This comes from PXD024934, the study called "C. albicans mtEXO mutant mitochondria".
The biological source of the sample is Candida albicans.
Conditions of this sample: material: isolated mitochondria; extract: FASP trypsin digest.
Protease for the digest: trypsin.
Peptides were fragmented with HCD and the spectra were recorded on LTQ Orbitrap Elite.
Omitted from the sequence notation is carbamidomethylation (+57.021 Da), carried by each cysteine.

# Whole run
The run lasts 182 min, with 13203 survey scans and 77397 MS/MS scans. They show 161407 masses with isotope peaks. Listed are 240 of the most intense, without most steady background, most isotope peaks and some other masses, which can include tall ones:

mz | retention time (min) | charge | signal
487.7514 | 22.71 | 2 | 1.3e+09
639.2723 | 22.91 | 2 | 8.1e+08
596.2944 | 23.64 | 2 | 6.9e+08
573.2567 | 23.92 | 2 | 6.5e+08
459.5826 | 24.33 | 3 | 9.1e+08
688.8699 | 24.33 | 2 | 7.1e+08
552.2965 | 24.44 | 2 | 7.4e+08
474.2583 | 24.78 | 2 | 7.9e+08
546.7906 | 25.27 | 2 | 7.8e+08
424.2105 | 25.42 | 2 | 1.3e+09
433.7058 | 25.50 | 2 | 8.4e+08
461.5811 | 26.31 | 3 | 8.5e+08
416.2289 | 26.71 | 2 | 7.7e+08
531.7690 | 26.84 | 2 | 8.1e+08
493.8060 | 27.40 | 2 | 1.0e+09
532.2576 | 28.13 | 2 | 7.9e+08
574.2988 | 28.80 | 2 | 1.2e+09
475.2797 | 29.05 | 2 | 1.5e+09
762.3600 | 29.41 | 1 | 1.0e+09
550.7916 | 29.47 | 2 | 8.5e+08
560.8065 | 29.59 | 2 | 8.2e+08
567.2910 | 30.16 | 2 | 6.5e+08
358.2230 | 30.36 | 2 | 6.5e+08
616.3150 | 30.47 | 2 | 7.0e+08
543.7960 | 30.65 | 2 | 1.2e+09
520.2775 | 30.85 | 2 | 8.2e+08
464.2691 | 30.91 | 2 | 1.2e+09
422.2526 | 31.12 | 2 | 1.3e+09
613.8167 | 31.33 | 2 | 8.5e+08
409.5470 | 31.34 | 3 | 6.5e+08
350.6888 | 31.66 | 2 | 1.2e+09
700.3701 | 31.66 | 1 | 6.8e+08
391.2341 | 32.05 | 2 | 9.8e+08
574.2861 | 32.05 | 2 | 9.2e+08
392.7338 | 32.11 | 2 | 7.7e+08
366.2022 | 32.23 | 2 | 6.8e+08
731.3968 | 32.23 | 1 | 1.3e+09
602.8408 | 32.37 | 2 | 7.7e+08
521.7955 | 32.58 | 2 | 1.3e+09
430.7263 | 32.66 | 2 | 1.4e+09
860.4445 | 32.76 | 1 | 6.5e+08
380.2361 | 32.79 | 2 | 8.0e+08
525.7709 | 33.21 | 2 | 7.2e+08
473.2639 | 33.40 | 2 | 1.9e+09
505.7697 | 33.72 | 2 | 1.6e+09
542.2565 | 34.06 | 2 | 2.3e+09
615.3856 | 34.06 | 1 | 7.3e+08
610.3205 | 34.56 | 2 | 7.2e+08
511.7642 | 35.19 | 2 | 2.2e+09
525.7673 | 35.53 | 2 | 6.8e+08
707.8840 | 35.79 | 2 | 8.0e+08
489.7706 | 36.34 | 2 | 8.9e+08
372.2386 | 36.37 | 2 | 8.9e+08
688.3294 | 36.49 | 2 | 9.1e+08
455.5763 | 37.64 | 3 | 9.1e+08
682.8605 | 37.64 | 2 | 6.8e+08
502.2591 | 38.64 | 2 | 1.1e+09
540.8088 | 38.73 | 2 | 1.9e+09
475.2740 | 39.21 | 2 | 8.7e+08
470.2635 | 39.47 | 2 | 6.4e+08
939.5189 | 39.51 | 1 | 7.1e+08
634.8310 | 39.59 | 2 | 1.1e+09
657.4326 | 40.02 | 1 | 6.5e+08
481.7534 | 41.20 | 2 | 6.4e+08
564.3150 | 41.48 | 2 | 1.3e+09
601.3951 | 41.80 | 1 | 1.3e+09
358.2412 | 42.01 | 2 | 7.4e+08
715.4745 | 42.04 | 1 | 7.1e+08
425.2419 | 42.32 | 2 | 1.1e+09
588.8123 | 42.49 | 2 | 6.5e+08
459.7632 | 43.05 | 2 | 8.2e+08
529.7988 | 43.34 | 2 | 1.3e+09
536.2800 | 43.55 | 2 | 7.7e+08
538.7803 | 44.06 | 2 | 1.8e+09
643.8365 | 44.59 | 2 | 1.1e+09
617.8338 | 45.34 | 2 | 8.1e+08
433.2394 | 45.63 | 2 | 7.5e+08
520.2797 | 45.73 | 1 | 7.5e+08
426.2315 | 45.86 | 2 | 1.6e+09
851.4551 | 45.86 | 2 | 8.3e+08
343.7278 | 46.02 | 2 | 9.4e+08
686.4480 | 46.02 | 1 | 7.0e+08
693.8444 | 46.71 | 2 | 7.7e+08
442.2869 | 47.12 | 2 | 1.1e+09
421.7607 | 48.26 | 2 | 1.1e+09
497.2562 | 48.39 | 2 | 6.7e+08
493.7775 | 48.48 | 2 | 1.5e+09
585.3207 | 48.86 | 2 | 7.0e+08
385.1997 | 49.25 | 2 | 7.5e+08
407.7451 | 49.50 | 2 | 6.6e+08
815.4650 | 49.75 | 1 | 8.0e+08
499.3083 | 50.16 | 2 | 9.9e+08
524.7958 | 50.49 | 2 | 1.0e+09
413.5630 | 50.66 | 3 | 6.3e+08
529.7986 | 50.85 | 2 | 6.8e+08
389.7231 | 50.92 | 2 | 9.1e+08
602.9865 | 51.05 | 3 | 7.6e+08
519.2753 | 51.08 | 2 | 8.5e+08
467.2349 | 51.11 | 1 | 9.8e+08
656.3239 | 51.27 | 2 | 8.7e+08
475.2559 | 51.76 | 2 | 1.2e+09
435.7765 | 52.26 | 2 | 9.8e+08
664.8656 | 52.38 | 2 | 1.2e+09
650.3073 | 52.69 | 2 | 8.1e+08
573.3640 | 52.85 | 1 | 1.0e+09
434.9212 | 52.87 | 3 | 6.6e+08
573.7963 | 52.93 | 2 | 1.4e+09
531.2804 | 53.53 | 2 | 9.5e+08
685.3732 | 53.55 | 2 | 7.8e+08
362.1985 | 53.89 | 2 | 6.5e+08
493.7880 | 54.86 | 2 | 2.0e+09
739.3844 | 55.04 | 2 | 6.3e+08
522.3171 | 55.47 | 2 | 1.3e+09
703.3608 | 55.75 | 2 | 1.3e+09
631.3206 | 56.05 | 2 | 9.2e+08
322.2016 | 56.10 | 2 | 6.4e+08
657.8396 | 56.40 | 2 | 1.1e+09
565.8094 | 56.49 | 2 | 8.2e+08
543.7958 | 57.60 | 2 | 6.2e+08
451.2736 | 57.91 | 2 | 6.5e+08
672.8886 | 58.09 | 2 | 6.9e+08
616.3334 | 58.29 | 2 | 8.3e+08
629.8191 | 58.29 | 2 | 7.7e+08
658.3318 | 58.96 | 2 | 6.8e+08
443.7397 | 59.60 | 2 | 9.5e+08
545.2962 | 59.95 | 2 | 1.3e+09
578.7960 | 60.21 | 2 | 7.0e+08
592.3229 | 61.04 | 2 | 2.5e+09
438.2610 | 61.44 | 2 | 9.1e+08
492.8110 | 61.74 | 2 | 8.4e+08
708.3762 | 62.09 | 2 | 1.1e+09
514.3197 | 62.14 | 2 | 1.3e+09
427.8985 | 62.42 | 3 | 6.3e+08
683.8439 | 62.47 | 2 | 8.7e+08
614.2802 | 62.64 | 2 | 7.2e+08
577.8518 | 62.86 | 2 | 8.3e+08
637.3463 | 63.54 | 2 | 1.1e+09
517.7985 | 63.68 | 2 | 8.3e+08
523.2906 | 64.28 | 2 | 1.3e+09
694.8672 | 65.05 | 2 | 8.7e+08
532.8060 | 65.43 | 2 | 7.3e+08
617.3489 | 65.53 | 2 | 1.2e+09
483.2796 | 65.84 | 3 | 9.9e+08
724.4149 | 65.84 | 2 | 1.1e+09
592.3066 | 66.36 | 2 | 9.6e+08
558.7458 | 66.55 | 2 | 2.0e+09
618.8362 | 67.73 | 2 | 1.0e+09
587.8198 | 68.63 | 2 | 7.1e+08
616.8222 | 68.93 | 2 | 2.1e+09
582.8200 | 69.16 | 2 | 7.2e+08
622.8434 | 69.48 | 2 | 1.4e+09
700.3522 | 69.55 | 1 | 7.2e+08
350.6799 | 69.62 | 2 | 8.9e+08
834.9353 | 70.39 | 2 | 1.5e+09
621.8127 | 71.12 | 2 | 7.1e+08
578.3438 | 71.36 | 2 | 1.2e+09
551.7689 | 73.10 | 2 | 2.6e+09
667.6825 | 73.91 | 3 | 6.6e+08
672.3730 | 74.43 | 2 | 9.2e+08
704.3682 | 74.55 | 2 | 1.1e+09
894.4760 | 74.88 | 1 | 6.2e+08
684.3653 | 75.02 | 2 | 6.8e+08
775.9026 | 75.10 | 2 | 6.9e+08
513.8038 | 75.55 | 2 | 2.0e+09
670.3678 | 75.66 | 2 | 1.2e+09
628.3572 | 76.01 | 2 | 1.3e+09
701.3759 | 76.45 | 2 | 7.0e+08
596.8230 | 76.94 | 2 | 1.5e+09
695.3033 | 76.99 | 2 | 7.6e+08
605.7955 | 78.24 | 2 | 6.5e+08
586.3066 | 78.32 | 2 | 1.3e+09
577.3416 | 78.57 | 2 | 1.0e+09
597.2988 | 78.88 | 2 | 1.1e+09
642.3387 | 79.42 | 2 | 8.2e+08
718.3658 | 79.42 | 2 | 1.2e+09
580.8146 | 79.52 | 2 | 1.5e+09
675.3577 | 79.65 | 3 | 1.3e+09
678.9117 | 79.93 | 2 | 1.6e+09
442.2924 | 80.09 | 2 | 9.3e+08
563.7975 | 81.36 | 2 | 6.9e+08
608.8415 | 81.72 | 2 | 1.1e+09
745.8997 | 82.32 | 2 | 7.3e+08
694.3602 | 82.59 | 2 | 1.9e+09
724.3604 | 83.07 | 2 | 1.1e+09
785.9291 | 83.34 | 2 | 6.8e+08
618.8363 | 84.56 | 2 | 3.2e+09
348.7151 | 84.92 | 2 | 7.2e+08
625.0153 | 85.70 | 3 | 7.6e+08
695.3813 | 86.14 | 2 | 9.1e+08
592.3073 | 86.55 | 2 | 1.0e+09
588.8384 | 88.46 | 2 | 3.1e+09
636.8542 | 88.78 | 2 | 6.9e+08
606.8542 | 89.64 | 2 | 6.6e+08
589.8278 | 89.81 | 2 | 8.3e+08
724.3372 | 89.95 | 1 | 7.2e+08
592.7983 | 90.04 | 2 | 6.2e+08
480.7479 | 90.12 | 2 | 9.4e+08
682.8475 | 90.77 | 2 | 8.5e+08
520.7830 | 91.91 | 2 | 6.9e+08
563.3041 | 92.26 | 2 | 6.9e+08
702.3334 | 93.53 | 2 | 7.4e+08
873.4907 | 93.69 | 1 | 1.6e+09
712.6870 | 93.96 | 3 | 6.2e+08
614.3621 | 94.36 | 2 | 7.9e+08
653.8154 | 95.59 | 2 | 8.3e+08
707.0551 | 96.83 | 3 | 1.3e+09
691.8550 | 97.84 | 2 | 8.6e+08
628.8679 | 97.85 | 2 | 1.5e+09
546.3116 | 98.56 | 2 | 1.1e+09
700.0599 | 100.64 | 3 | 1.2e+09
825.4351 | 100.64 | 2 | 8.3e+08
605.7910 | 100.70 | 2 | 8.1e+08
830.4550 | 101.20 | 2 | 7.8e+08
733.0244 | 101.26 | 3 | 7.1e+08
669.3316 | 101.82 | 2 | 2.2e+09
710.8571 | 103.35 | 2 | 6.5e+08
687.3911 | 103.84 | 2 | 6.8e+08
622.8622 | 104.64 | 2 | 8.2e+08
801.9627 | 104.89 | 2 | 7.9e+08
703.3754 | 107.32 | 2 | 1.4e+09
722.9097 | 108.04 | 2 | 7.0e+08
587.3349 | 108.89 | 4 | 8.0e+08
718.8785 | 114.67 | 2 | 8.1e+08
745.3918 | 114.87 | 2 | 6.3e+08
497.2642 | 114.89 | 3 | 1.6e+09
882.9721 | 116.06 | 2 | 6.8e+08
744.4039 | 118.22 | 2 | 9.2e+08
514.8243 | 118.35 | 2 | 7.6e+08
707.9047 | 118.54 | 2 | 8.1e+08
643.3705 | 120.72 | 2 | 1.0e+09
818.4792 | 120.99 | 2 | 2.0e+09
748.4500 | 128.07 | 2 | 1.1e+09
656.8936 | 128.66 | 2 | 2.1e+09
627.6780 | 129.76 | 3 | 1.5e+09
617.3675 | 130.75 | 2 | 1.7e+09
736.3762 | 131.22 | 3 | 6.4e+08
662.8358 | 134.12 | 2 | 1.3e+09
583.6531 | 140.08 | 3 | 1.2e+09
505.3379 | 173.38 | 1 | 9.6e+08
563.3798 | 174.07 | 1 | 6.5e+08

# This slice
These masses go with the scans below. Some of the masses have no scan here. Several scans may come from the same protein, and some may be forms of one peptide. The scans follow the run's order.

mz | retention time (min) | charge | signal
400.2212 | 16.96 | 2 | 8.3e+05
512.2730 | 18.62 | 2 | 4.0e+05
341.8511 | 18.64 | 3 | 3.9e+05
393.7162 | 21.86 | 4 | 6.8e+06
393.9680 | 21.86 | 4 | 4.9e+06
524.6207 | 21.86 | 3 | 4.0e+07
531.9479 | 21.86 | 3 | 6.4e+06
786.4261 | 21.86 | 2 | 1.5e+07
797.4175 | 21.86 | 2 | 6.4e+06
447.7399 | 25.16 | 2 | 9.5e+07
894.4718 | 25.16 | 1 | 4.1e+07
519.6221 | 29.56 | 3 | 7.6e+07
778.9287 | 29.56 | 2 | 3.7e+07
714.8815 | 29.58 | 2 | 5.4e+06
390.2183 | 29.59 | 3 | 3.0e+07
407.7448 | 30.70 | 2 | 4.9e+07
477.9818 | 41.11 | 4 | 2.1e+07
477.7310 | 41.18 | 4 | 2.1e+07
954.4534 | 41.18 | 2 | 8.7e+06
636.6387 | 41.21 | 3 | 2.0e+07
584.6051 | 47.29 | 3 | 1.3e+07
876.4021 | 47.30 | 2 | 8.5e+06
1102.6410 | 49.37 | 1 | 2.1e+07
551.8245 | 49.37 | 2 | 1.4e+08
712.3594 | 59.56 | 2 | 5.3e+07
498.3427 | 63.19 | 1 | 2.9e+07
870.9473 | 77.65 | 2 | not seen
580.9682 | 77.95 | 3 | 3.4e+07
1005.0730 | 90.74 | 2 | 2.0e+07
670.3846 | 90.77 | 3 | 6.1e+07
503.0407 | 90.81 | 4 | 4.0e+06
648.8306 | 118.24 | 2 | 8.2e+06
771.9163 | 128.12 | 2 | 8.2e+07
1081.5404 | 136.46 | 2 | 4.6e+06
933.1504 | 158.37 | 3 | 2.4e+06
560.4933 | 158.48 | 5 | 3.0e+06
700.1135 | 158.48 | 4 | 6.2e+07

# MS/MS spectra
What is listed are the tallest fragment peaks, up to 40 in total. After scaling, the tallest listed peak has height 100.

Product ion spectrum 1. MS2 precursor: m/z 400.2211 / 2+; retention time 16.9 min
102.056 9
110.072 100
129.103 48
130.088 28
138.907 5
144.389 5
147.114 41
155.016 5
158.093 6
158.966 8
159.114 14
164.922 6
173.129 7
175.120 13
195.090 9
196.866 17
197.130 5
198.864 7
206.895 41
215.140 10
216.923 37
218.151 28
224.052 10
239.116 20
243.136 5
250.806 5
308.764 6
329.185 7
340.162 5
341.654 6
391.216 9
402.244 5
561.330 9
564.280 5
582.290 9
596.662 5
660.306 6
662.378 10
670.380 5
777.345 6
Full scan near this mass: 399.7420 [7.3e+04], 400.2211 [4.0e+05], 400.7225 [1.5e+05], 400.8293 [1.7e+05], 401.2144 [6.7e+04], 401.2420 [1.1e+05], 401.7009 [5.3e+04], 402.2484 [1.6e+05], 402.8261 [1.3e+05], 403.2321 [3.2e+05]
Candidate peptides: {"HTTIEAK": 0.99}
Ions assigned:
147.114: y1 +K
218.151: y2 +A
561.330: y5 +TIE
662.378: y6 +T
239.116: b2 +HT
340.162: b3 +T
582.290: b5 +IE
129.103: y1-H2O
130.088: y1-NH3
329.185: y3-H2O
564.280: b5-H2O
391.216: parent-H2O²⁺
197.130: internal-TI-H2O
215.140: internal-TI
243.136: internal-IE
102.056: Imm-E
110.072: Imm-H

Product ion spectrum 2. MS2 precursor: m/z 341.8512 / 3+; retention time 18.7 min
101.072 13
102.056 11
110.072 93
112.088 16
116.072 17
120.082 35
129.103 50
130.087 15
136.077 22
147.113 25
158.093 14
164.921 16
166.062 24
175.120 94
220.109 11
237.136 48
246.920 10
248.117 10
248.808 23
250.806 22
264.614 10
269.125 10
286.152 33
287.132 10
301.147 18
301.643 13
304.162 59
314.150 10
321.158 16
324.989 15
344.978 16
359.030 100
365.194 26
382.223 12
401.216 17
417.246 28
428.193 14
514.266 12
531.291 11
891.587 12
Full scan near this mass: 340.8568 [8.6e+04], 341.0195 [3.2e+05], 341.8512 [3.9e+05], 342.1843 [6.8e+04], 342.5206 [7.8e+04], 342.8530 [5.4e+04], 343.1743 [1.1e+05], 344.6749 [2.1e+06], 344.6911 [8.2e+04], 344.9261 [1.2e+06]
Candidate peptides: {"VHQQNLER": 0.99}
Ions assigned:
175.120: y1 +R
304.162: y2 +E
417.246: y3 +L
531.291: y4 +N
237.136: b2 +VH
365.194: b3 +Q
158.093: y1-NH3
286.152: y2-H2O
287.132: y2-NH3
514.266: y4-NH3
101.072: Imm-Q
102.056: Imm-E
110.072: Imm-H
112.088: Imm-R-NH3

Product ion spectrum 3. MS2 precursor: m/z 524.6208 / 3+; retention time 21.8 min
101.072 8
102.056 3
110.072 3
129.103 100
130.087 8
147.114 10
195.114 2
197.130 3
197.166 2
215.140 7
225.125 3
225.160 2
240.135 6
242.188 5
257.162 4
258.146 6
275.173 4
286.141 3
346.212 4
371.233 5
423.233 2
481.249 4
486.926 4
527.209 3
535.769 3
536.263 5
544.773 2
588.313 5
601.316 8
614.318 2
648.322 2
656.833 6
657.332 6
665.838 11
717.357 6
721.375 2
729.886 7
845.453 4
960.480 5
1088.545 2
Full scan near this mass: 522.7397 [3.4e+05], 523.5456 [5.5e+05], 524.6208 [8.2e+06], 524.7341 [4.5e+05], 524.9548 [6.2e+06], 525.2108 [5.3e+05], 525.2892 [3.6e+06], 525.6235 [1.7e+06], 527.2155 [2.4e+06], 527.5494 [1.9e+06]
Candidate peptides: {"LKELQDKENQAQK": 0.99}
Ions assigned:
147.114: y1 +K
275.173: y2 +Q
346.212: y3 +A
588.313: y5 +NQ
717.357: y6 +E
845.453: y7 +K
423.233: y7²⁺
960.480: y8 +D
1088.545: y9 +Q
544.773: y9²⁺
601.316: y10²⁺ +L
665.838: y11²⁺ +E
729.886: y12²⁺ +K
486.926: y12³⁺
242.188: b2 +LK
371.233: b3 +E
129.103: y1-H2O
130.087: y1-NH3
257.162: y2-H2O
258.146: y2-NH3
535.769: y9-H2O²⁺
536.263: y9-NH3²⁺
656.833: y11-H2O²⁺
721.375: y12-NH3²⁺
225.160: b2-NH3
101.072: Imm-Q
102.056: Imm-E
657.332: y11-H2O²⁺ isotope

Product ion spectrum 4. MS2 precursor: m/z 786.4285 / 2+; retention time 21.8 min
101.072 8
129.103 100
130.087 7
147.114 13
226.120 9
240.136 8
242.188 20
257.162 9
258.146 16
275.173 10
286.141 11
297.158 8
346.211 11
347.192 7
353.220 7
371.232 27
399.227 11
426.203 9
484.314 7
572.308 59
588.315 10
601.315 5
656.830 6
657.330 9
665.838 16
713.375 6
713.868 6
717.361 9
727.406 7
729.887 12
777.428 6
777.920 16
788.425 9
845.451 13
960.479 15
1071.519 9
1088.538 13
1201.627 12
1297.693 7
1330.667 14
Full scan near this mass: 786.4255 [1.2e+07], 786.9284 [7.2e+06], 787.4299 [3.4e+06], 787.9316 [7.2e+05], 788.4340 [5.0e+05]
Same neutral mass as scan 3, at another charge and at about the same time. Shared peaks include scan 3's y5, y6, y7, y8, y9, y10²⁺, y11²⁺ and y12²⁺.
Candidate peptides: {"LKELQDKENQAQK": 0.99}
Ions assigned:
147.114: y1 +K
275.173: y2 +Q
346.211: y3 +A
588.315: y5 +NQ
717.361: y6 +E
845.451: y7 +K
960.479: y8 +D
1088.538: y9 +Q
1201.627: y10 +L
601.315: y10²⁺
1330.667: y11 +E
665.838: y11²⁺
729.887: y12²⁺ +K
242.188: b2 +LK
371.232: b3 +E
484.314: b4 +L
727.406: b6 +QD
1297.693: b11
713.375: b12²⁺ +Q
129.103: y1-H2O
130.087: y1-NH3
257.162: y2-H2O
258.146: y2-NH3
1071.519: y9-NH3
656.830: y11-H2O²⁺
657.330: y11-NH3²⁺
353.220: b3-H2O
777.428: parent-H2O²⁺
777.920: parent-NH3²⁺
101.072: Imm-Q

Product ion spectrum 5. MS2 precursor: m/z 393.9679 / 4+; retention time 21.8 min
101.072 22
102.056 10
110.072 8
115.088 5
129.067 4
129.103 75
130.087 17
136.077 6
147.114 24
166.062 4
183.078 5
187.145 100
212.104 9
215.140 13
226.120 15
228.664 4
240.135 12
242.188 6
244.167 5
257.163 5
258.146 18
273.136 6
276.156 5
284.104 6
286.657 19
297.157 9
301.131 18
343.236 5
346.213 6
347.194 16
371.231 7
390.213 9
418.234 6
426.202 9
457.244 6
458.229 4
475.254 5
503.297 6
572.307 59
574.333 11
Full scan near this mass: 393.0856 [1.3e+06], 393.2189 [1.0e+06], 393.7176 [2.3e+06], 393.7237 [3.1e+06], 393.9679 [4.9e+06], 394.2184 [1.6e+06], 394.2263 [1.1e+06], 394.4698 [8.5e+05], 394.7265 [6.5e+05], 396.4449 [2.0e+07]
Candidate peptides: {"LTGEILWWNLAEK": 0.80}
Ions assigned:
147.114: y1 +K
276.156: y2 +E
347.194: y3 +A
215.140: b2 +LT
129.103: y1-H2O
130.087: y1-NH3
258.146: y2-H2O
187.145: a2
244.167: a3
102.056: Imm-E

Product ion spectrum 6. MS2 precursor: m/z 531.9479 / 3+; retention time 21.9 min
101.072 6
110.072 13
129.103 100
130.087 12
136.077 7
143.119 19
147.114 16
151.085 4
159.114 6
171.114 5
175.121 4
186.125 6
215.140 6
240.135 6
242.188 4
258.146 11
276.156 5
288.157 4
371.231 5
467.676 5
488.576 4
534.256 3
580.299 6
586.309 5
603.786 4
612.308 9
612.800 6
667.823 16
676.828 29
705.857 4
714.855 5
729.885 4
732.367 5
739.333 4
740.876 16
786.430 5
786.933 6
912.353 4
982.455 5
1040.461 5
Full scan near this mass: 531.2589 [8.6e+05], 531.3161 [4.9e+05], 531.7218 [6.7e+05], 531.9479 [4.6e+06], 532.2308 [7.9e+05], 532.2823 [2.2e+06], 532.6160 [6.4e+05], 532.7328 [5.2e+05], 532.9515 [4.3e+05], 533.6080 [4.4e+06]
Relative to scan 4, this peptide measures about 21.98 Da heavier. Recurring here: that scan's b2, b3 and y1. Moved by the same mass, divided by the ion's charge: that scan's y6 to 739.333, y8 to 982.455, y10²⁺ to 612.308, y11²⁺ to 676.828, y12²⁺ to 740.876.
Candidate peptides: {"LKELQDKENQAQK with a sodium ion in place of a proton (+21.982 Da) (unlocalised)": 0.90}
Ions assigned:
147.114: y1 +K
739.333: y6
982.455: y8 +DK
612.308: y10²⁺ +LQ
676.828: y11²⁺ +E
740.876: y12²⁺ +K
242.188: b2 +LK
371.231: b3 +E
129.103: y1-H2O
130.087: y1-NH3
258.146: y2-NH3
667.823: y11-H2O²⁺
732.367: y12-NH3²⁺
101.072: Imm-Q

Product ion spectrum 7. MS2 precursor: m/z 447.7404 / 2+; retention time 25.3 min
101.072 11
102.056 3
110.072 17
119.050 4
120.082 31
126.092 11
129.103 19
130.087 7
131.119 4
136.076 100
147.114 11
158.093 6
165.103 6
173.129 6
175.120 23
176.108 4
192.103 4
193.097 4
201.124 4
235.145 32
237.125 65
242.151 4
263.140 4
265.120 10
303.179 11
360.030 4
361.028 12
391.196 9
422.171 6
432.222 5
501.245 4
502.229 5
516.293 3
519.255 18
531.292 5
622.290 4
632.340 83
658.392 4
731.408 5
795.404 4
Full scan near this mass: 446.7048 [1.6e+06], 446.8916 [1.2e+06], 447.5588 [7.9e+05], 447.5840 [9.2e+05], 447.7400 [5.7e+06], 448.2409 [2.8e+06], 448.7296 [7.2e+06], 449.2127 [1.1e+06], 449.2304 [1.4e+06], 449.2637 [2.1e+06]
Candidate peptides: {"YVTVEQR": 0.99}
Ions assigned:
175.120: y1 +R
303.179: y2 +Q
432.222: y3 +E
531.292: y4 +V
632.340: y5 +T
731.408: y6 +V
263.140: b2 +YV
158.093: y1-NH3
235.145: a2
173.129: internal-VT-CO
201.124: internal-VT
101.072: Imm-Q
102.056: Imm-E
136.076: Imm-Y

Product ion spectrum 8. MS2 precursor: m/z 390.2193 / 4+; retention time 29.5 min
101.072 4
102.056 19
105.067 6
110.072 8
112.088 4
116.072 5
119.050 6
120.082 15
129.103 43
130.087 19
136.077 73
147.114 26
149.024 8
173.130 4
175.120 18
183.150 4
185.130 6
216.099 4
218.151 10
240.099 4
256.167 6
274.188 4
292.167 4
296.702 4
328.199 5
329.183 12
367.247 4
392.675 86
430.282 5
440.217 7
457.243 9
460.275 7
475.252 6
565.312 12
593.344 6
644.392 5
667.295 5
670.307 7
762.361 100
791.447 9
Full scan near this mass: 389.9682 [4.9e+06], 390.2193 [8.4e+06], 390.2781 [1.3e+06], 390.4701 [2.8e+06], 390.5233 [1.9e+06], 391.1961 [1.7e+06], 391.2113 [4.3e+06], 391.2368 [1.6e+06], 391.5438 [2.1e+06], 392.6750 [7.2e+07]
Candidate peptides: {"KPIRPPTEYEQAK as its M+1 isotope": 0.90}
Ions assigned:
147.114: y1 +K
218.151: y2 +A
475.252: y4 +EQ
296.702: b5²⁺
460.275: b8²⁺ +PTE
129.103: y1-H2O
130.087: y1-NH3
328.199: y3-H2O
329.183: y3-NH3
457.243: y4-H2O
105.067: b2-NH3²⁺
367.247: internal-PIR
101.072: Imm-Q
102.056: Imm-E
112.088: Imm-R-NH3
136.077: Imm-Y

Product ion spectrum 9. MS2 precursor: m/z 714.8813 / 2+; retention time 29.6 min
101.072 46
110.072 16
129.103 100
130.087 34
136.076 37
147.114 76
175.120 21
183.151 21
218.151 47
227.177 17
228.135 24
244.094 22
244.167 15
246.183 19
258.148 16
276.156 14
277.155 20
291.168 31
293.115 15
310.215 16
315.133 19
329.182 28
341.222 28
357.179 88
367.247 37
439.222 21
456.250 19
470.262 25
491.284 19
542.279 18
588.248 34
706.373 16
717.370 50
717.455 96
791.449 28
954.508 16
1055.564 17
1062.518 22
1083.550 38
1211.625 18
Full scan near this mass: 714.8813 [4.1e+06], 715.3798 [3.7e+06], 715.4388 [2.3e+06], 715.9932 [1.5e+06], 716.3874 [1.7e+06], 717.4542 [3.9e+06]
Candidate peptides: {"PIRPPTEYEQAK": 0.99}
Ions assigned:
147.114: y1 +K
218.151: y2 +A
1062.518: y9
367.247: b3 +PIR
791.449: b7
954.508: b8 +Y
1083.550: b9 +E
542.279: b9²⁺
1211.625: b10 +Q
129.103: y1-H2O
130.087: y1-NH3
329.182: y3-NH3
183.151: a2
1055.564: a9
706.373: parent-NH3²⁺
101.072: Imm-Q
136.076: Imm-Y

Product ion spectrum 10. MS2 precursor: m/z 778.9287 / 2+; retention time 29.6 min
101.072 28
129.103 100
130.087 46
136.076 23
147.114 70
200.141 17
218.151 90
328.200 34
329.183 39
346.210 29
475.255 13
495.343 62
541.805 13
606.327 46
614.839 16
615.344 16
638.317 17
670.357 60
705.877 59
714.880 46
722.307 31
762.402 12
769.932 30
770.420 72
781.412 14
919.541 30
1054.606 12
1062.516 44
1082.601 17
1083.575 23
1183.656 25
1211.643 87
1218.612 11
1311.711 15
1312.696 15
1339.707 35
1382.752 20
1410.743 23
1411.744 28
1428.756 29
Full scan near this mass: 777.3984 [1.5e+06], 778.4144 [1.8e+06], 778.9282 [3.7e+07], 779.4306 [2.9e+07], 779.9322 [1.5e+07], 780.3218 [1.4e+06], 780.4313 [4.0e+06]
Against scan 9, the neutral mass is about 128.09 Da heavier. Shared peaks include scan 9's y1, y2 and y9. Moved by the same mass, divided by the ion's charge: scan 9's b3 to 495.343 (b4 here), b7 to 919.541 (b8 here), b8 to 1082.601 (b9 here), b9 to 1211.643 (b10 here), b9²⁺ to 606.327 (b10²⁺ here).
Candidate peptides: {"KPIRPPTEYEQAK": 0.99}
Ions assigned:
147.114: y1 +K
218.151: y2 +A
346.210: y3 +Q
475.255: y4 +E
638.317: y5 +Y
1062.516: y9
1218.612: y10 +R
1428.756: y12 +PI
714.880: y12²⁺
495.343: b4
919.541: b8
1082.601: b9 +Y
541.805: b9²⁺
1211.643: b10 +E
606.327: b10²⁺
1339.707: b11 +Q
670.357: b11²⁺
1410.743: b12 +A
705.877: b12²⁺
129.103: y1-H2O
130.087: y1-NH3
200.141: y2-H2O
328.200: y3-H2O
329.183: y3-NH3
1054.606: a9
1183.656: a10
1311.711: a11
1382.752: a12
770.420: parent-NH3²⁺
101.072: Imm-Q
136.076: Imm-Y
1411.744: b12 isotope

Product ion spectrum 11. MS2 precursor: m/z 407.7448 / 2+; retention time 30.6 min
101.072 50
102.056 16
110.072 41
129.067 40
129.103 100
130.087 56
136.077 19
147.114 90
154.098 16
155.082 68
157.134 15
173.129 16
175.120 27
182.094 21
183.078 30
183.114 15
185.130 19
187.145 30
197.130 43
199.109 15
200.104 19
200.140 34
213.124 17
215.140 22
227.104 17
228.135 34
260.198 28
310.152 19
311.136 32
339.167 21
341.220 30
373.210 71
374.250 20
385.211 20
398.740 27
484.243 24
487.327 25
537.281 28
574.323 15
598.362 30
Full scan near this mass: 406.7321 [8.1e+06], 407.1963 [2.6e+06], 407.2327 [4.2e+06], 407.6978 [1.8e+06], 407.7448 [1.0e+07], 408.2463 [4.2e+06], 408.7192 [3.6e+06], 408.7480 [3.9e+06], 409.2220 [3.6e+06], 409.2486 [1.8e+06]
Candidate peptides: {"QAQLNLK": 0.60, "QAQINLK": 0.30}
Ions assigned (top candidate):
147.114: y1 +K
260.198: y2 +L
487.327: y4 +LN
200.104: b2 +QA
129.103: y1-H2O
130.087: y1-NH3
598.362: y5-NH3
182.094: b2-H2O
183.078: b2-NH3
310.152: b3-H2O
311.136: b3-NH3
537.281: b5-H2O
101.072: a1
398.740: parent-H2O²⁺
341.220: internal-LNL

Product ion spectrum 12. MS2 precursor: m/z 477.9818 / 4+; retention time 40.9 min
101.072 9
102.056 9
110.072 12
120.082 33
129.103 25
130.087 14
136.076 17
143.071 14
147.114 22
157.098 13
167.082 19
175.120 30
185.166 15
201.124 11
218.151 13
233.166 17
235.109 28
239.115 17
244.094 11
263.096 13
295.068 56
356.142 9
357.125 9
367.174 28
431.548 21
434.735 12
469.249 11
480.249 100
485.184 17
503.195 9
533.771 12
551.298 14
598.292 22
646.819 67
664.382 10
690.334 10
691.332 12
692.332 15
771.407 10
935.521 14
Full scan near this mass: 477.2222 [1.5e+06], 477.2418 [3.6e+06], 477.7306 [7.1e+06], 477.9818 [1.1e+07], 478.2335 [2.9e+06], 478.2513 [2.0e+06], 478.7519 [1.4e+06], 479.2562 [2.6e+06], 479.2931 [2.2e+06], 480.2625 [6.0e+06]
Candidate peptides: {"QMNELPEEERDAYKR as its M+1 isotope": 0.90}
Ions assigned:
175.120: y1 +R
469.249: y7²⁺
533.771: y8²⁺ +E
598.292: y9²⁺ +E
646.819: y10²⁺ +P
431.548: y10³⁺
503.195: b4
356.142: b3-H2O
357.125: b3-NH3
485.184: b4-H2O
101.072: a1
102.056: Imm-E
136.076: Imm-Y

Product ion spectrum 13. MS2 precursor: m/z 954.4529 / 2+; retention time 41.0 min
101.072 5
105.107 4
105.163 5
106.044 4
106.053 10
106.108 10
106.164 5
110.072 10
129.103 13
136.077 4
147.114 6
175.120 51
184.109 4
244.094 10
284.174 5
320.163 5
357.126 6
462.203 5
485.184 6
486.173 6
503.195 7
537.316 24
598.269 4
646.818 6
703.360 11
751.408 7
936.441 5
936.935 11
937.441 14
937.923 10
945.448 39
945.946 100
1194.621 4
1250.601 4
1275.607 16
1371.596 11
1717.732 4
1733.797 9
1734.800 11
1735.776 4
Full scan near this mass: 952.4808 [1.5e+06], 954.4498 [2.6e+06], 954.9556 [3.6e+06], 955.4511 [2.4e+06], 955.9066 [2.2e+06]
Candidate peptides: {"QMNELPEEERDAYKR": 0.90}
Ions assigned:
175.120: y1 +R
537.316: y4 +AYK
646.818: y10²⁺
703.360: y11²⁺ +L
503.195: b4
1371.596: b11
1733.797: b14 +AYK
1275.607: y10-NH3
357.126: b3-NH3
485.184: b4-H2O
486.173: b4-NH3
598.269: b5-H2O
101.072: a1
945.448: parent-H2O²⁺
945.946: parent-NH3²⁺
244.094: internal-NE
136.077: Imm-Y
1734.800: b14 isotope

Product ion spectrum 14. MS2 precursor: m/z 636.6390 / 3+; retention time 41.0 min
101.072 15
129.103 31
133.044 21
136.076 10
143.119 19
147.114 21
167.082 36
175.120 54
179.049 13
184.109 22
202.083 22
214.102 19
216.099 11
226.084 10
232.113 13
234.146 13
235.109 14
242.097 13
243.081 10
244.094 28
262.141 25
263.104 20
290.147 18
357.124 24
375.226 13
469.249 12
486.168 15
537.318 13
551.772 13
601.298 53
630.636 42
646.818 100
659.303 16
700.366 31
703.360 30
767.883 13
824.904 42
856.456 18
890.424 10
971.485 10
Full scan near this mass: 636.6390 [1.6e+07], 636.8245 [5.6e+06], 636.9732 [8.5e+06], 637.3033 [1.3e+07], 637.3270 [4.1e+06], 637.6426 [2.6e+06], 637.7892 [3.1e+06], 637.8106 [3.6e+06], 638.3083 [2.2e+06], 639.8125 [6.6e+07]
The same neutral mass as scan 13, at another charge and at about the same time. Recurring here: that scan's y1, y4, y10²⁺ and y11²⁺.
Candidate peptides: {"QMNELPEEERDAYKR": 0.99}
Ions assigned:
175.120: y1 +R
537.318: y4 +AYK
469.249: y7²⁺ +ERD
646.818: y10²⁺ +PEE
703.360: y11²⁺ +L
767.883: y12²⁺ +E
824.904: y13²⁺ +N
890.424: y14²⁺ +M
242.097: b2-H2O
243.081: b2-NH3
357.124: b3-NH3
486.168: b4-NH3
101.072: a1
232.113: a2
630.636: parent-H2O³⁺
216.099: internal-NE-CO
226.084: internal-NE-H2O
235.109: internal-AY
244.094: internal-NE
136.076: Imm-Y
Likely interfering peptide: SNTDGVVPVDDR [z=2] - b2 202.083, y2 290.147, y5 601.298, y6 700.366, y8 856.456, y9 971.485

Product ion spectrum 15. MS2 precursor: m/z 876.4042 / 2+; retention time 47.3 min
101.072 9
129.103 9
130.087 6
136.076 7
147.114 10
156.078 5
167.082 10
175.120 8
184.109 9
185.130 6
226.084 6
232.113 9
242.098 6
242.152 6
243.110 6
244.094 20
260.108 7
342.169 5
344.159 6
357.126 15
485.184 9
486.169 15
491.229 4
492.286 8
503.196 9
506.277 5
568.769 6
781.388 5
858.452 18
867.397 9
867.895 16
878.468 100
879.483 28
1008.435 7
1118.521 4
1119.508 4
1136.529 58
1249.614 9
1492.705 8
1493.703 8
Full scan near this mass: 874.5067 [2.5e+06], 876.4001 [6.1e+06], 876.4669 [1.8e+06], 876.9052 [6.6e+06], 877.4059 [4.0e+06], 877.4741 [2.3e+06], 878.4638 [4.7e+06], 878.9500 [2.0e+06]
Candidate peptides: {"QMNELPEEERDAYK": 0.90}
Ions assigned:
147.114: y1 +K
781.388: y6
1136.529: y9 +PEE
568.769: y9²⁺
1249.614: y10 +L
1492.705: y12 +NE
260.108: b2 +QM
503.196: b4 +NE
129.103: y1-H2O
130.087: y1-NH3
1118.521: y9-H2O
1119.508: y9-NH3
242.098: b2-H2O
357.126: b3-NH3
485.184: b4-H2O
486.169: b4-NH3
101.072: a1
232.113: a2
867.397: parent-H2O²⁺
867.895: parent-NH3²⁺
226.084: internal-NE-H2O
244.094: internal-NE
136.076: Imm-Y
1493.703: y12 isotope

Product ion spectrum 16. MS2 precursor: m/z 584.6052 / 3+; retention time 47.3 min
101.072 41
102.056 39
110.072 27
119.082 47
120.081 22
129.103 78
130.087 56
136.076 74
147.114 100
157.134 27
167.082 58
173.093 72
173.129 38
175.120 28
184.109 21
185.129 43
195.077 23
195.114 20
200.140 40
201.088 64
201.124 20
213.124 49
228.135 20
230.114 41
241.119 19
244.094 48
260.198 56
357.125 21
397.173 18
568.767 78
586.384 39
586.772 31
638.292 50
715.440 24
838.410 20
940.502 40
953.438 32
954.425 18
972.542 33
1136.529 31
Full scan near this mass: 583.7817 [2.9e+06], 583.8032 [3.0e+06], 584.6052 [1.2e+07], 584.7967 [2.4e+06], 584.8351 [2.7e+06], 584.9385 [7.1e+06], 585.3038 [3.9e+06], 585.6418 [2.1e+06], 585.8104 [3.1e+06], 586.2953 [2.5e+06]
The same neutral mass as scan 15, at another charge and at about the same time. Recurring here: that scan's y1, y9 and y9²⁺.
Candidate peptides: {"QMNELPEEERDAYK": 0.60}
Ions assigned:
147.114: y1 +K
1136.529: y9
568.767: y9²⁺
129.103: y1-H2O
130.087: y1-NH3
357.125: b3-NH3
101.072: a1
102.056: Imm-E
136.076: Imm-Y

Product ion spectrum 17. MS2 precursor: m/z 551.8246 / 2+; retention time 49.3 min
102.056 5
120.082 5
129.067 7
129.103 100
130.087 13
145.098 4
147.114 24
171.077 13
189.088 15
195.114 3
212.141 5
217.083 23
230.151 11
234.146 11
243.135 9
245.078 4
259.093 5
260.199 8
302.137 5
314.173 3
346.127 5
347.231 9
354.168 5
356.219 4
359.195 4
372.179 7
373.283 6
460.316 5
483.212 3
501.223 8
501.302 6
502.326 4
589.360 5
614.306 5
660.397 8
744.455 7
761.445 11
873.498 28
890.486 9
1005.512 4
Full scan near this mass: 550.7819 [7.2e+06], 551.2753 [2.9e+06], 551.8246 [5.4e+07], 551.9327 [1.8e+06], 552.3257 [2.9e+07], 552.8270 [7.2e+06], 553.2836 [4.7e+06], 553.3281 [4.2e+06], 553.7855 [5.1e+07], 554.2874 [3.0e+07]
Candidate peptides: {"TKEEIELLK": 0.99}
Ions assigned:
147.114: y1 +K
260.199: y2 +L
373.283: y3 +L
502.326: y4 +E
744.455: y6 +EI
873.498: y7 +E
501.302: y8²⁺ +K
230.151: b2 +TK
359.195: b3 +E
129.103: y1-H2O
130.087: y1-NH3
212.141: b2-H2O
354.168: internal-EEI-H2O
356.219: internal-IEL
372.179: internal-EEI
501.223: internal-EEIE
102.056: Imm-E

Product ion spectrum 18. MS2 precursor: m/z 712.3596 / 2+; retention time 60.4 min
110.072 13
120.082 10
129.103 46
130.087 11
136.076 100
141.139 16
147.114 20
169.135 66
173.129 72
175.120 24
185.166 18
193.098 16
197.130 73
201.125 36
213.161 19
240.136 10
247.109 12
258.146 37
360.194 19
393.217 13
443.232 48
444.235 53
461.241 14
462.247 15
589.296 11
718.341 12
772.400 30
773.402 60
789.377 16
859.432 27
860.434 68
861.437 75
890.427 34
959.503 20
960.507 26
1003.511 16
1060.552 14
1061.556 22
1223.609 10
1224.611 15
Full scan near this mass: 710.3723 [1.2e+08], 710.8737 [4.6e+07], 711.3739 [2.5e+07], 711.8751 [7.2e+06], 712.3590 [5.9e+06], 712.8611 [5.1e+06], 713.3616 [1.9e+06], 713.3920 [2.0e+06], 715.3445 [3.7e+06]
Candidate peptides: {"SLGYLTAEANEQK": 0.99}
Ions assigned:
147.114: y1 +K
589.296: y5
718.341: y6 +E
789.377: y7 +A
890.427: y8 +T
1003.511: y9 +L
201.125: b2 +SL
258.146: b3 +G
129.103: y1-H2O
130.087: y1-NH3
240.136: b3-H2O
173.129: a2
136.076: Imm-Y

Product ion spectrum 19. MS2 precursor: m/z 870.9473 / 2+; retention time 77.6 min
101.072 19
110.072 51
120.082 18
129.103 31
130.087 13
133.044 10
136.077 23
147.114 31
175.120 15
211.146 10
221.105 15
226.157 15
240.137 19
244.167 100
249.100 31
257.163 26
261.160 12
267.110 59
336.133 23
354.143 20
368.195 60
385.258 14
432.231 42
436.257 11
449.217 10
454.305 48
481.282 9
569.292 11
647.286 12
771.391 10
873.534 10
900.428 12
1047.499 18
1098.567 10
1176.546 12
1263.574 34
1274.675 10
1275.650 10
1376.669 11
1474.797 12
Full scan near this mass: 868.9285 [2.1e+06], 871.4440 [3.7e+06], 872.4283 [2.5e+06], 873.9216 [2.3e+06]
Candidate peptides: {"EHSIETGYAEGIPLPK": 0.90}
Ions assigned:
147.114: y1 +K
244.167: y2 +P
454.305: y4 +PL
1274.675: y12
1474.797: y14 +SI
267.110: b2 +EH
354.143: b3 +S
129.103: y1-H2O
130.087: y1-NH3
226.157: y2-H2O
249.100: b2-H2O
336.133: b3-H2O
449.217: b4-H2O
211.146: internal-IP
110.072: Imm-H
136.077: Imm-Y

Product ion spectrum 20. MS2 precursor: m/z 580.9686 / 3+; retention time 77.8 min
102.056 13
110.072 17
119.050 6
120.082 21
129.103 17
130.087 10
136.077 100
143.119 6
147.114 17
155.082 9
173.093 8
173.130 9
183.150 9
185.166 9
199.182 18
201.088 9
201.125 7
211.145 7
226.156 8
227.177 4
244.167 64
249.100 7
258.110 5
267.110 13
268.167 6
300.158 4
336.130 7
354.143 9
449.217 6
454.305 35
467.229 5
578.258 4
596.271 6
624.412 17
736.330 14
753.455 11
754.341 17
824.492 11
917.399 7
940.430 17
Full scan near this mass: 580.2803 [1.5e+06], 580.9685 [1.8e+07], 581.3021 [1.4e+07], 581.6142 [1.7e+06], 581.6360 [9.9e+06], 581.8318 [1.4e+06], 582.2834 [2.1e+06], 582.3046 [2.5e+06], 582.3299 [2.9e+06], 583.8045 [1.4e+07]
Same neutral mass as scan 19, at another charge and at about the same time. Recurring here: that scan's b2, b3, y1, y2 and y4.
Candidate peptides: {"EHSIETGYAEGIPLPK": 0.99}
Ions assigned:
147.114: y1 +K
244.167: y2 +P
454.305: y4 +PL
624.412: y6 +GI
753.455: y7 +E
824.492: y8 +A
267.110: b2 +EH
354.143: b3 +S
467.229: b4 +I
596.271: b5 +E
754.341: b7 +TG
917.399: b8 +Y
129.103: y1-H2O
130.087: y1-NH3
226.156: y2-H2O
249.100: b2-H2O
336.130: b3-H2O
449.217: b4-H2O
578.258: b5-H2O
736.330: b7-H2O
102.056: a1
173.093: internal-AE-CO
173.130: internal-SI-CO
183.150: internal-IP-CO
201.088: internal-AE
201.125: internal-SI
211.145: internal-IP
258.110: internal-AEG
268.167: internal-GIP
300.158: internal-EGI
110.072: Imm-H
136.077: Imm-Y

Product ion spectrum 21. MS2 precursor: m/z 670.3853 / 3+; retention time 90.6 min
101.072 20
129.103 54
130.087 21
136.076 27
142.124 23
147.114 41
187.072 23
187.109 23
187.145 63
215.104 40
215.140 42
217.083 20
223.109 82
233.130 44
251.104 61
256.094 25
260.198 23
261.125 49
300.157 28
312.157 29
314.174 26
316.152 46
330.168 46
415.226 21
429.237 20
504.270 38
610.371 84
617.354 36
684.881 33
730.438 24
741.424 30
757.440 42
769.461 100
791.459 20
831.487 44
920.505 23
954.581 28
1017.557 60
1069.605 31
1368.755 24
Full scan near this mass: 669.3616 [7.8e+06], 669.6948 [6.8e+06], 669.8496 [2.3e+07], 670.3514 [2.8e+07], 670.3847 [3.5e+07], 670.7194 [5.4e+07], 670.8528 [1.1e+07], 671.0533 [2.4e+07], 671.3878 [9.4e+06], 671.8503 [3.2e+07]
Candidate peptides: {"ITDVVLGEIDGKPGLQQVK": 0.99}
Ions assigned:
147.114: y1 +K
769.461: y7
954.581: y9 +GK
1069.605: y10 +D
1368.755: y13 +GEI
684.881: y13²⁺
741.424: y14²⁺ +L
215.140: b2 +IT
330.168: b3 +D
429.237: b4 +V
129.103: y1-H2O
130.087: y1-NH3
831.487: y16-H2O²⁺
312.157: b3-H2O
187.145: a2
300.157: internal-LGE
314.174: internal-DVV
316.152: internal-TDV
101.072: Imm-Q

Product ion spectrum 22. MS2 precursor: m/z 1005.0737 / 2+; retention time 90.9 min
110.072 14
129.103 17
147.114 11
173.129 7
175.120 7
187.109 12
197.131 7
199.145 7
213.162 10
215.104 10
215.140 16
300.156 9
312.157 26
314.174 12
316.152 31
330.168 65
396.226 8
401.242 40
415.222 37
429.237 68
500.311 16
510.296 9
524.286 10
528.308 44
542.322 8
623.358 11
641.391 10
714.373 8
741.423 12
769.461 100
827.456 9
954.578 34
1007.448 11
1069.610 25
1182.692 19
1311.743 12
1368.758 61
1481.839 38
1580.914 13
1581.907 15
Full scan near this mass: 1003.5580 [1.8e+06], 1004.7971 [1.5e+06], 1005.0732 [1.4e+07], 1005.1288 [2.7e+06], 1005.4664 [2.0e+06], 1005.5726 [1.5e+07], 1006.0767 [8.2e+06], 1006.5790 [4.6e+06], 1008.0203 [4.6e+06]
Same neutral mass as scan 21, in a different charge state and at about the same time. Recurring here: that scan's b3, b4, y1, y7, y9, y10, y13 and y14²⁺.
Candidate peptides: {"ITDVVLGEIDGKPGLQQVK": 0.99}
Ions assigned:
147.114: y1 +K
769.461: y7
954.578: y9 +GK
1069.610: y10 +D
1182.692: y11 +I
1311.743: y12 +E
1368.758: y13 +G
1481.839: y14 +L
741.423: y14²⁺
1580.914: y15 +V
215.140: b2 +IT
330.168: b3 +D
429.237: b4 +V
528.308: b5 +V
641.391: b6 +L
827.456: b8 +GE
129.103: y1-H2O
197.131: b2-H2O
312.157: b3-H2O
510.296: b5-H2O
401.242: a4
500.311: a5
187.109: internal-DV-CO
199.145: internal-VV
213.162: internal-VL
215.104: internal-DV
300.156: internal-LGE
314.174: internal-DVV
316.152: internal-TDV
396.226: internal-PGLQ
415.222: internal-TDVV
524.286: internal-PGLQQ
623.358: internal-PGLQQV
1581.907: y15 isotope

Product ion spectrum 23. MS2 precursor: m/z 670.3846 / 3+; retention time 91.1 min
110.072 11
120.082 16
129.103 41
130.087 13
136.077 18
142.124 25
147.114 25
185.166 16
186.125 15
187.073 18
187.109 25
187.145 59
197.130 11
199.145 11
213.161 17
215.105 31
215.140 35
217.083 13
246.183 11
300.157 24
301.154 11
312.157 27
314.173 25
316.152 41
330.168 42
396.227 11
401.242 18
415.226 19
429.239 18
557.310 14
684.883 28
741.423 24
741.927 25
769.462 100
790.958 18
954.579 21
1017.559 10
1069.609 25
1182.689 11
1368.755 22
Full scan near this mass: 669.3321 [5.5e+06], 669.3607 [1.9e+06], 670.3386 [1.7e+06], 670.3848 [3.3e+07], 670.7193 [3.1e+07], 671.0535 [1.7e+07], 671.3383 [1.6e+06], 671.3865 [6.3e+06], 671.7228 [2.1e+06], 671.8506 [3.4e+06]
Same neutral mass as scan 22, at another charge and at about the same time. Shared peaks include that scan's b4, y1, y7, y9, y10, y11, y13 and y14²⁺.
Candidate peptides: {"ITDVVLGEIDGKPGLQQVK": 0.99}
Ions assigned:
147.114: y1 +K
246.183: y2 +V
769.462: y7
954.579: y9 +GK
1069.609: y10 +D
1182.689: y11 +I
1368.755: y13 +GE
684.883: y13²⁺
741.423: y14²⁺ +L
790.958: y15²⁺ +V
215.140: b2 +IT
330.168: b3 +D
429.239: b4 +V
129.103: y1-H2O
130.087: y1-NH3
197.130: b2-H2O
312.157: b3-H2O
187.145: a2
401.242: a4
185.166: internal-VL-CO
186.125: internal-GK
187.073: internal-GE
187.109: internal-DV-CO
199.145: internal-VV
213.161: internal-VL
215.105: internal-DV
217.083: internal-TD
300.157: internal-LGE
301.154: internal-DGK
314.173: internal-DVV
316.152: internal-TDV
396.227: internal-PGLQ
741.927: y14²⁺ isotope

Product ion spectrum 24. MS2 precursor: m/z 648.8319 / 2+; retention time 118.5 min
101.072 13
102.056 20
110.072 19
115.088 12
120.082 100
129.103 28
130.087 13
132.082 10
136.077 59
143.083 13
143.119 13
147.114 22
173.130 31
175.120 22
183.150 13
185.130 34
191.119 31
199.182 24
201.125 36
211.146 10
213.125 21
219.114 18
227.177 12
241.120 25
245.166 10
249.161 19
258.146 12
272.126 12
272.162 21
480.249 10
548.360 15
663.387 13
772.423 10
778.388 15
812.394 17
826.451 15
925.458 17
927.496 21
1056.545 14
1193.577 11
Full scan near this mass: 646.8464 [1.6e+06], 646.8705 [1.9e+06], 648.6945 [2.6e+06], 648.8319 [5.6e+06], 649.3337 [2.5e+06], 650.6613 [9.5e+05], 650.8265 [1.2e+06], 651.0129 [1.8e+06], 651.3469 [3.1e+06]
Candidate peptides: {"AFEVDVGVFEGK": 0.90}
Ions assigned:
147.114: y1 +K
480.249: y4 +FEG
219.114: b2 +AF
129.103: y1-H2O
130.087: y1-NH3
191.119: a2
272.126: internal-DVG
102.056: Imm-E
120.082: Imm-F

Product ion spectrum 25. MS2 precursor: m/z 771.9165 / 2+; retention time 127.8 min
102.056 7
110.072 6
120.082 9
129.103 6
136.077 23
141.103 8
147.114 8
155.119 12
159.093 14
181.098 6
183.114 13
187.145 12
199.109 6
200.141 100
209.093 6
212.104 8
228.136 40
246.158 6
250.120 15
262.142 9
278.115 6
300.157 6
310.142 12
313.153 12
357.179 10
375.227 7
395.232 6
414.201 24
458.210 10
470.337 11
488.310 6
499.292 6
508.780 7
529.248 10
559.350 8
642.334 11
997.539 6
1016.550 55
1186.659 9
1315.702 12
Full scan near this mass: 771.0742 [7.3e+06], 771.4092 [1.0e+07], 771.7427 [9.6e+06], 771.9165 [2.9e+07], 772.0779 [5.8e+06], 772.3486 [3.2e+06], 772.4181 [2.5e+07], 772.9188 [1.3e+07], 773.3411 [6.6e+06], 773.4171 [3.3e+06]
Candidate peptides: {"NIEGLPTMQALLDK": 0.99}
Ions assigned:
147.114: y1 +K
262.142: y2 +D
375.227: y3 +L
488.310: y4 +L
559.350: y5 +A
1016.550: y9
508.780: y9²⁺
1186.659: y11 +GL
1315.702: y12 +E
228.136: b2 +NI
357.179: b3 +E
414.201: b4 +G
129.103: y1-H2O
200.141: a2
181.098: internal-PT-H2O
199.109: internal-PT
300.157: internal-IEG
458.210: internal-PTMQ
529.248: internal-PTMQA
642.334: internal-PTMQAL
102.056: Imm-E

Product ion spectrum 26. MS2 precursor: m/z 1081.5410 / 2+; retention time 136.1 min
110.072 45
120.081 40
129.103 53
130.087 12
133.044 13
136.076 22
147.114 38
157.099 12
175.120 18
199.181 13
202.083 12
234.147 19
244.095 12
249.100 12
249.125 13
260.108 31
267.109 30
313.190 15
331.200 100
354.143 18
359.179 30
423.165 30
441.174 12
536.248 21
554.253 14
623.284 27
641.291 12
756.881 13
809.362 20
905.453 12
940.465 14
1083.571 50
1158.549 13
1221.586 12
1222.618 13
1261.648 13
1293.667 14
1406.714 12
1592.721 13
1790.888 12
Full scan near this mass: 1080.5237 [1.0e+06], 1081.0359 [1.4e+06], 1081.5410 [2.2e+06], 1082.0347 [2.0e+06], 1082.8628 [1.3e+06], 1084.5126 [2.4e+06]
Candidate peptides: unassigned

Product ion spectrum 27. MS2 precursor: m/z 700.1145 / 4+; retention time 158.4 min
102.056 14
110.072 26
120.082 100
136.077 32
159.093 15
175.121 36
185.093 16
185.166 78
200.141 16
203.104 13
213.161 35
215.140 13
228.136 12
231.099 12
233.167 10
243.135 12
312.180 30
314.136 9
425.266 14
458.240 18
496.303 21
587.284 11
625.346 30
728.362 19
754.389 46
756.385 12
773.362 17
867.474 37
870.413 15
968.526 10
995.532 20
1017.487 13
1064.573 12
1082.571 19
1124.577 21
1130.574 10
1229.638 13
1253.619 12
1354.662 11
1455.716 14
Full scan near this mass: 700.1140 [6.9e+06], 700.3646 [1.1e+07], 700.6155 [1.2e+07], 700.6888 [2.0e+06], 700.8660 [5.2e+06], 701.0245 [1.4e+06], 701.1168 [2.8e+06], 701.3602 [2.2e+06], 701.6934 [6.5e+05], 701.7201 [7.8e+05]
Candidate peptides: {"VLELYHAAANFITTEEQLEEAIHR": 0.99}
Ions assigned:
175.121: y1 +R
312.180: y2 +H
425.266: y3 +I
496.303: y4 +A
625.346: y5 +E
754.389: y6 +E
867.474: y7 +L
995.532: y8 +Q
1124.577: y9 +E
1253.619: y10 +E
1354.662: y11 +T
1455.716: y12 +T
728.362: y12²⁺
213.161: b2 +VL
968.526: b9
1082.571: b10 +N
1229.638: b11 +F
185.166: a2
185.093: internal-TT-H2O
203.104: internal-TT
215.140: internal-IT
231.099: internal-TE
243.135: internal-LE
102.056: Imm-E
110.072: Imm-H
120.082: Imm-F
136.077: Imm-Y

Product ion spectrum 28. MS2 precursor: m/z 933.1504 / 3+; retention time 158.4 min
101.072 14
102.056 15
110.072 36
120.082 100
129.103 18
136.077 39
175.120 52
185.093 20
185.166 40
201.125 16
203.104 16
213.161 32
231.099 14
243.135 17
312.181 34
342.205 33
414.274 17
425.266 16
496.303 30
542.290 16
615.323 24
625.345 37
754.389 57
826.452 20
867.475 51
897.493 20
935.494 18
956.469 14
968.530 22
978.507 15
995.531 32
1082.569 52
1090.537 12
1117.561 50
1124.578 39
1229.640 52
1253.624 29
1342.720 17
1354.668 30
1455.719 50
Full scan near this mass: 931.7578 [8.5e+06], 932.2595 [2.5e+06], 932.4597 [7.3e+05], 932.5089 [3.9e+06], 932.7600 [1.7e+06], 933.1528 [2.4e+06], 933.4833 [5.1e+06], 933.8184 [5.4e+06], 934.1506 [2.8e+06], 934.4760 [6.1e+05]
Same neutral mass as scan 27, in a different charge state and at about the same time. The peaks in common include scan 27's y5, y6, y7, y8, y9, y10, y11 and y12.
Candidate peptides: {"VLELYHAAANFITTEEQLEEAIHR": 0.99}
Ions assigned:
175.120: y1 +R
312.181: y2 +H
425.266: y3 +I
496.303: y4 +A
625.345: y5 +E
754.389: y6 +E
867.475: y7 +L
995.531: y8 +Q
1124.578: y9 +E
1253.624: y10 +E
1354.668: y11 +T
1455.719: y12 +T
213.161: b2 +VL
342.205: b3 +E
826.452: b7
897.493: b8 +A
968.530: b9 +A
1082.569: b10 +N
1229.640: b11 +F
615.323: b11²⁺
1342.720: b12 +I
978.507: y8-NH3
185.166: a2
185.093: internal-TT-H2O
203.104: internal-TT
231.099: internal-TE
243.135: internal-LE
101.072: Imm-Q
102.056: Imm-E
110.072: Imm-H
120.082: Imm-F
136.077: Imm-Y

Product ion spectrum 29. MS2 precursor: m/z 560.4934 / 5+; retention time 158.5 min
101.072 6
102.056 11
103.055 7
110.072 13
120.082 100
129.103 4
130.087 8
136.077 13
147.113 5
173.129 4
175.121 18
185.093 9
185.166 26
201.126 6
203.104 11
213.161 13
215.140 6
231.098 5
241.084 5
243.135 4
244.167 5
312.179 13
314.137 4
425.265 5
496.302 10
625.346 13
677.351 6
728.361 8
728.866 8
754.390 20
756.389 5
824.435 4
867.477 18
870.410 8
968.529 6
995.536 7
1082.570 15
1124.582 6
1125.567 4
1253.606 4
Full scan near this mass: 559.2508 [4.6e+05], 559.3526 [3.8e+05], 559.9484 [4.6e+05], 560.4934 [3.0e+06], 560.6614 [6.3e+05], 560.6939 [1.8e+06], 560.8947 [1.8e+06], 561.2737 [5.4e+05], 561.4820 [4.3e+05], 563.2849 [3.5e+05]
Candidate peptides: {"VLELYHAAANFITTEEQLEEAIHR as its M+1 isotope": 0.99}
Ions assigned:
175.121: y1 +R
312.179: y2 +H
425.265: y3 +I
496.302: y4 +A
625.346: y5 +E
754.390: y6 +E
867.477: y7 +L
995.536: y8 +Q
1124.582: y9 +E
1253.606: y10 +E
728.361: y12²⁺ +TT
213.161: b2 +VL
968.529: b9
1082.570: b10 +N
185.166: a2
185.093: internal-TT-H2O
203.104: internal-TT
215.140: internal-IT
231.098: internal-TE
243.135: internal-LE
101.072: Imm-Q
102.056: Imm-E
110.072: Imm-H
120.082: Imm-F
136.077: Imm-Y
728.866: y12²⁺ isotope

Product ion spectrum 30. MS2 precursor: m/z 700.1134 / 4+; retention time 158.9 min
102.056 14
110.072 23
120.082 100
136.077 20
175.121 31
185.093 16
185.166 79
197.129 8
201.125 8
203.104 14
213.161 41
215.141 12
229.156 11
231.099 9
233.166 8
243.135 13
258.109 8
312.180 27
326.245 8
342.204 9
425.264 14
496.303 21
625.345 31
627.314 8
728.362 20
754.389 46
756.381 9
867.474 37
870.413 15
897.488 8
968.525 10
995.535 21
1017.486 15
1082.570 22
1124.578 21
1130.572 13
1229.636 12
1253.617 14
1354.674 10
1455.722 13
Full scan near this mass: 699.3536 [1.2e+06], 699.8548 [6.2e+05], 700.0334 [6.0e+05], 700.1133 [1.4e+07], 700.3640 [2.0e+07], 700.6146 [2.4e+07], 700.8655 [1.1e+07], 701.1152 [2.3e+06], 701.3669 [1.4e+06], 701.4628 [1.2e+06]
The same precursor as scan 27. Shared peaks include that scan's y6, y7, y8, y9, y10, y11, y12 and y12²⁺.
Candidate peptides: {"VLELYHAAANFITTEEQLEEAIHR": 0.99}
Ions assigned:
175.121: y1 +R
312.180: y2 +H
425.264: y3 +I
496.303: y4 +A
625.345: y5 +E
754.389: y6 +E
867.474: y7 +L
995.535: y8 +Q
1124.578: y9 +E
1253.617: y10 +E
627.314: y10²⁺
1354.674: y11 +T
1455.722: y12 +T
728.362: y12²⁺
213.161: b2 +VL
342.204: b3 +E
897.488: b8
968.525: b9 +A
1082.570: b10 +N
1229.636: b11 +F
185.166: a2
185.093: internal-TT-H2O
197.129: internal-IT-H2O
203.104: internal-TT
215.141: internal-IT
231.099: internal-TE
243.135: internal-LE
258.109: internal-EQ
102.056: Imm-E
110.072: Imm-H
120.082: Imm-F
136.077: Imm-Y

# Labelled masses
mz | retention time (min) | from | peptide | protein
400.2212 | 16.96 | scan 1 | HTTIEAK | Mitochondrial 37S ribosomal protein PET123 (Q59NG6)
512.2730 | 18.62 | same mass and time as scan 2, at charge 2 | VHQQNLER | Mitochondrial 37S ribosomal protein PET123 (Q59NG6)
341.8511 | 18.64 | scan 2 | VHQQNLER | Mitochondrial 37S ribosomal protein PET123 (Q59NG6)
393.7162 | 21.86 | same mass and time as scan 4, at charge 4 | LKELQDKENQAQK | Mitochondrial 37S ribosomal protein PET123 (Q59NG6)
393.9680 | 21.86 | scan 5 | LTGEILWWNLAEK (uncertain) | MNS1, if the peptide is right
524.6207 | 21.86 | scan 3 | LKELQDKENQAQK | Mitochondrial 37S ribosomal protein PET123 (Q59NG6)
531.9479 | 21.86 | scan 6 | LKELQDKENQAQK plus a sodium ion in place of a proton (+21.982 Da), site not determined | Mitochondrial 37S ribosomal protein PET123 (Q59NG6)
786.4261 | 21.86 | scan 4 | LKELQDKENQAQK | Mitochondrial 37S ribosomal protein PET123 (Q59NG6)
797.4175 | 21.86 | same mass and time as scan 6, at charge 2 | LKELQDKENQAQK, carrying a sodium ion in place of a proton (+21.982 Da) at an undetermined site | Mitochondrial 37S ribosomal protein PET123 (Q59NG6)
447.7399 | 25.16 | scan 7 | YVTVEQR | Mitochondrial 37S ribosomal protein PET123 (Q59NG6)
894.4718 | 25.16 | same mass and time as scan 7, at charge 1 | YVTVEQR | Mitochondrial 37S ribosomal protein PET123 (Q59NG6)
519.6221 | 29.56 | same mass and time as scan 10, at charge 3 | KPIRPPTEYEQAK | Mitochondrial 37S ribosomal protein PET123 (Q59NG6)
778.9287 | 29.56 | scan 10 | KPIRPPTEYEQAK | Mitochondrial 37S ribosomal protein PET123 (Q59NG6)
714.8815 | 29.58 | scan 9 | PIRPPTEYEQAK | Mitochondrial 37S ribosomal protein PET123 (Q59NG6)
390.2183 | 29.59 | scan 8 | KPIRPPTEYEQAK as its M+1 isotope | Mitochondrial 37S ribosomal protein PET123 (Q59NG6)
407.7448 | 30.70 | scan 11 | QAQLNLK (I or L uncertain) | Mitochondrial 37S ribosomal protein PET123 (Q59NG6)
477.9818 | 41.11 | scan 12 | QMNELPEEERDAYKR as its M+1 isotope | Mitochondrial 37S ribosomal protein PET123 (Q59NG6)
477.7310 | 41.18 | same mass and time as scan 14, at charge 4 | QMNELPEEERDAYKR | Mitochondrial 37S ribosomal protein PET123 (Q59NG6)
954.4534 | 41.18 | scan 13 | QMNELPEEERDAYKR | Mitochondrial 37S ribosomal protein PET123 (Q59NG6)
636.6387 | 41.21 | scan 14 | QMNELPEEERDAYKR | Mitochondrial 37S ribosomal protein PET123 (Q59NG6)
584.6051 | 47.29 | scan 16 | QMNELPEEERDAYK (uncertain) | Mitochondrial 37S ribosomal protein PET123 (Q59NG6), if the peptide is right
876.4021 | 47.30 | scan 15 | QMNELPEEERDAYK | Mitochondrial 37S ribosomal protein PET123 (Q59NG6)
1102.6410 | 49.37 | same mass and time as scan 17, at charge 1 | TKEEIELLK | Mitochondrial 37S ribosomal protein PET123 (Q59NG6)
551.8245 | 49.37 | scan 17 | TKEEIELLK | Mitochondrial 37S ribosomal protein PET123 (Q59NG6)
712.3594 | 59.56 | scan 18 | SLGYLTAEANEQK | Mitochondrial 37S ribosomal protein PET123 (Q59NG6)
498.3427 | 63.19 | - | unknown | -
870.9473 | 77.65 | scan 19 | EHSIETGYAEGIPLPK | Mitochondrial 37S ribosomal protein PET123 (Q59NG6)
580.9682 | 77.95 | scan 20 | EHSIETGYAEGIPLPK | Mitochondrial 37S ribosomal protein PET123 (Q59NG6)
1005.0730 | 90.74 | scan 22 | ITDVVLGEIDGKPGLQQVK | Mitochondrial 37S ribosomal protein PET123 (Q59NG6)
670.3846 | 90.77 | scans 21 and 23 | ITDVVLGEIDGKPGLQQVK | Mitochondrial 37S ribosomal protein PET123 (Q59NG6)
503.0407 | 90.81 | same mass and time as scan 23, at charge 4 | ITDVVLGEIDGKPGLQQVK | Mitochondrial 37S ribosomal protein PET123 (Q59NG6)
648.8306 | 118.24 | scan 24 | AFEVDVGVFEGK | Mitochondrial 37S ribosomal protein PET123 (Q59NG6)
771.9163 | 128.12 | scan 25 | NIEGLPTMQALLDK | Mitochondrial 37S ribosomal protein PET123 (Q59NG6)
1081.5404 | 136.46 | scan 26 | unknown | -
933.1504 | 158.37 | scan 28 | VLELYHAAANFITTEEQLEEAIHR | Mitochondrial 37S ribosomal protein PET123 (Q59NG6)
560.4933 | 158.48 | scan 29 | VLELYHAAANFITTEEQLEEAIHR as its M+1 isotope | Mitochondrial 37S ribosomal protein PET123 (Q59NG6)
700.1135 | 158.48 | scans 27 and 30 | VLELYHAAANFITTEEQLEEAIHR | Mitochondrial 37S ribosomal protein PET123 (Q59NG6)

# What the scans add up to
- Scans 1, 2, 3, 4, 6, 7, 8, 9, 10, 11, 12, 13, 14, 15, 17, 18, 19, 20, 21, 22, 23, 24, 25, 27, 28, 29 and 30: 16 peptides of Mitochondrial 37S ribosomal protein PET123 (CAALFM_C600550WA, Q59NG6). These scans cover residues 24-52, 67-73, 86-100, 129-136, 152-165, 172-180, 189-244, 249-280 and 293-299 of its 301 residues. Scan 16 may belong here too.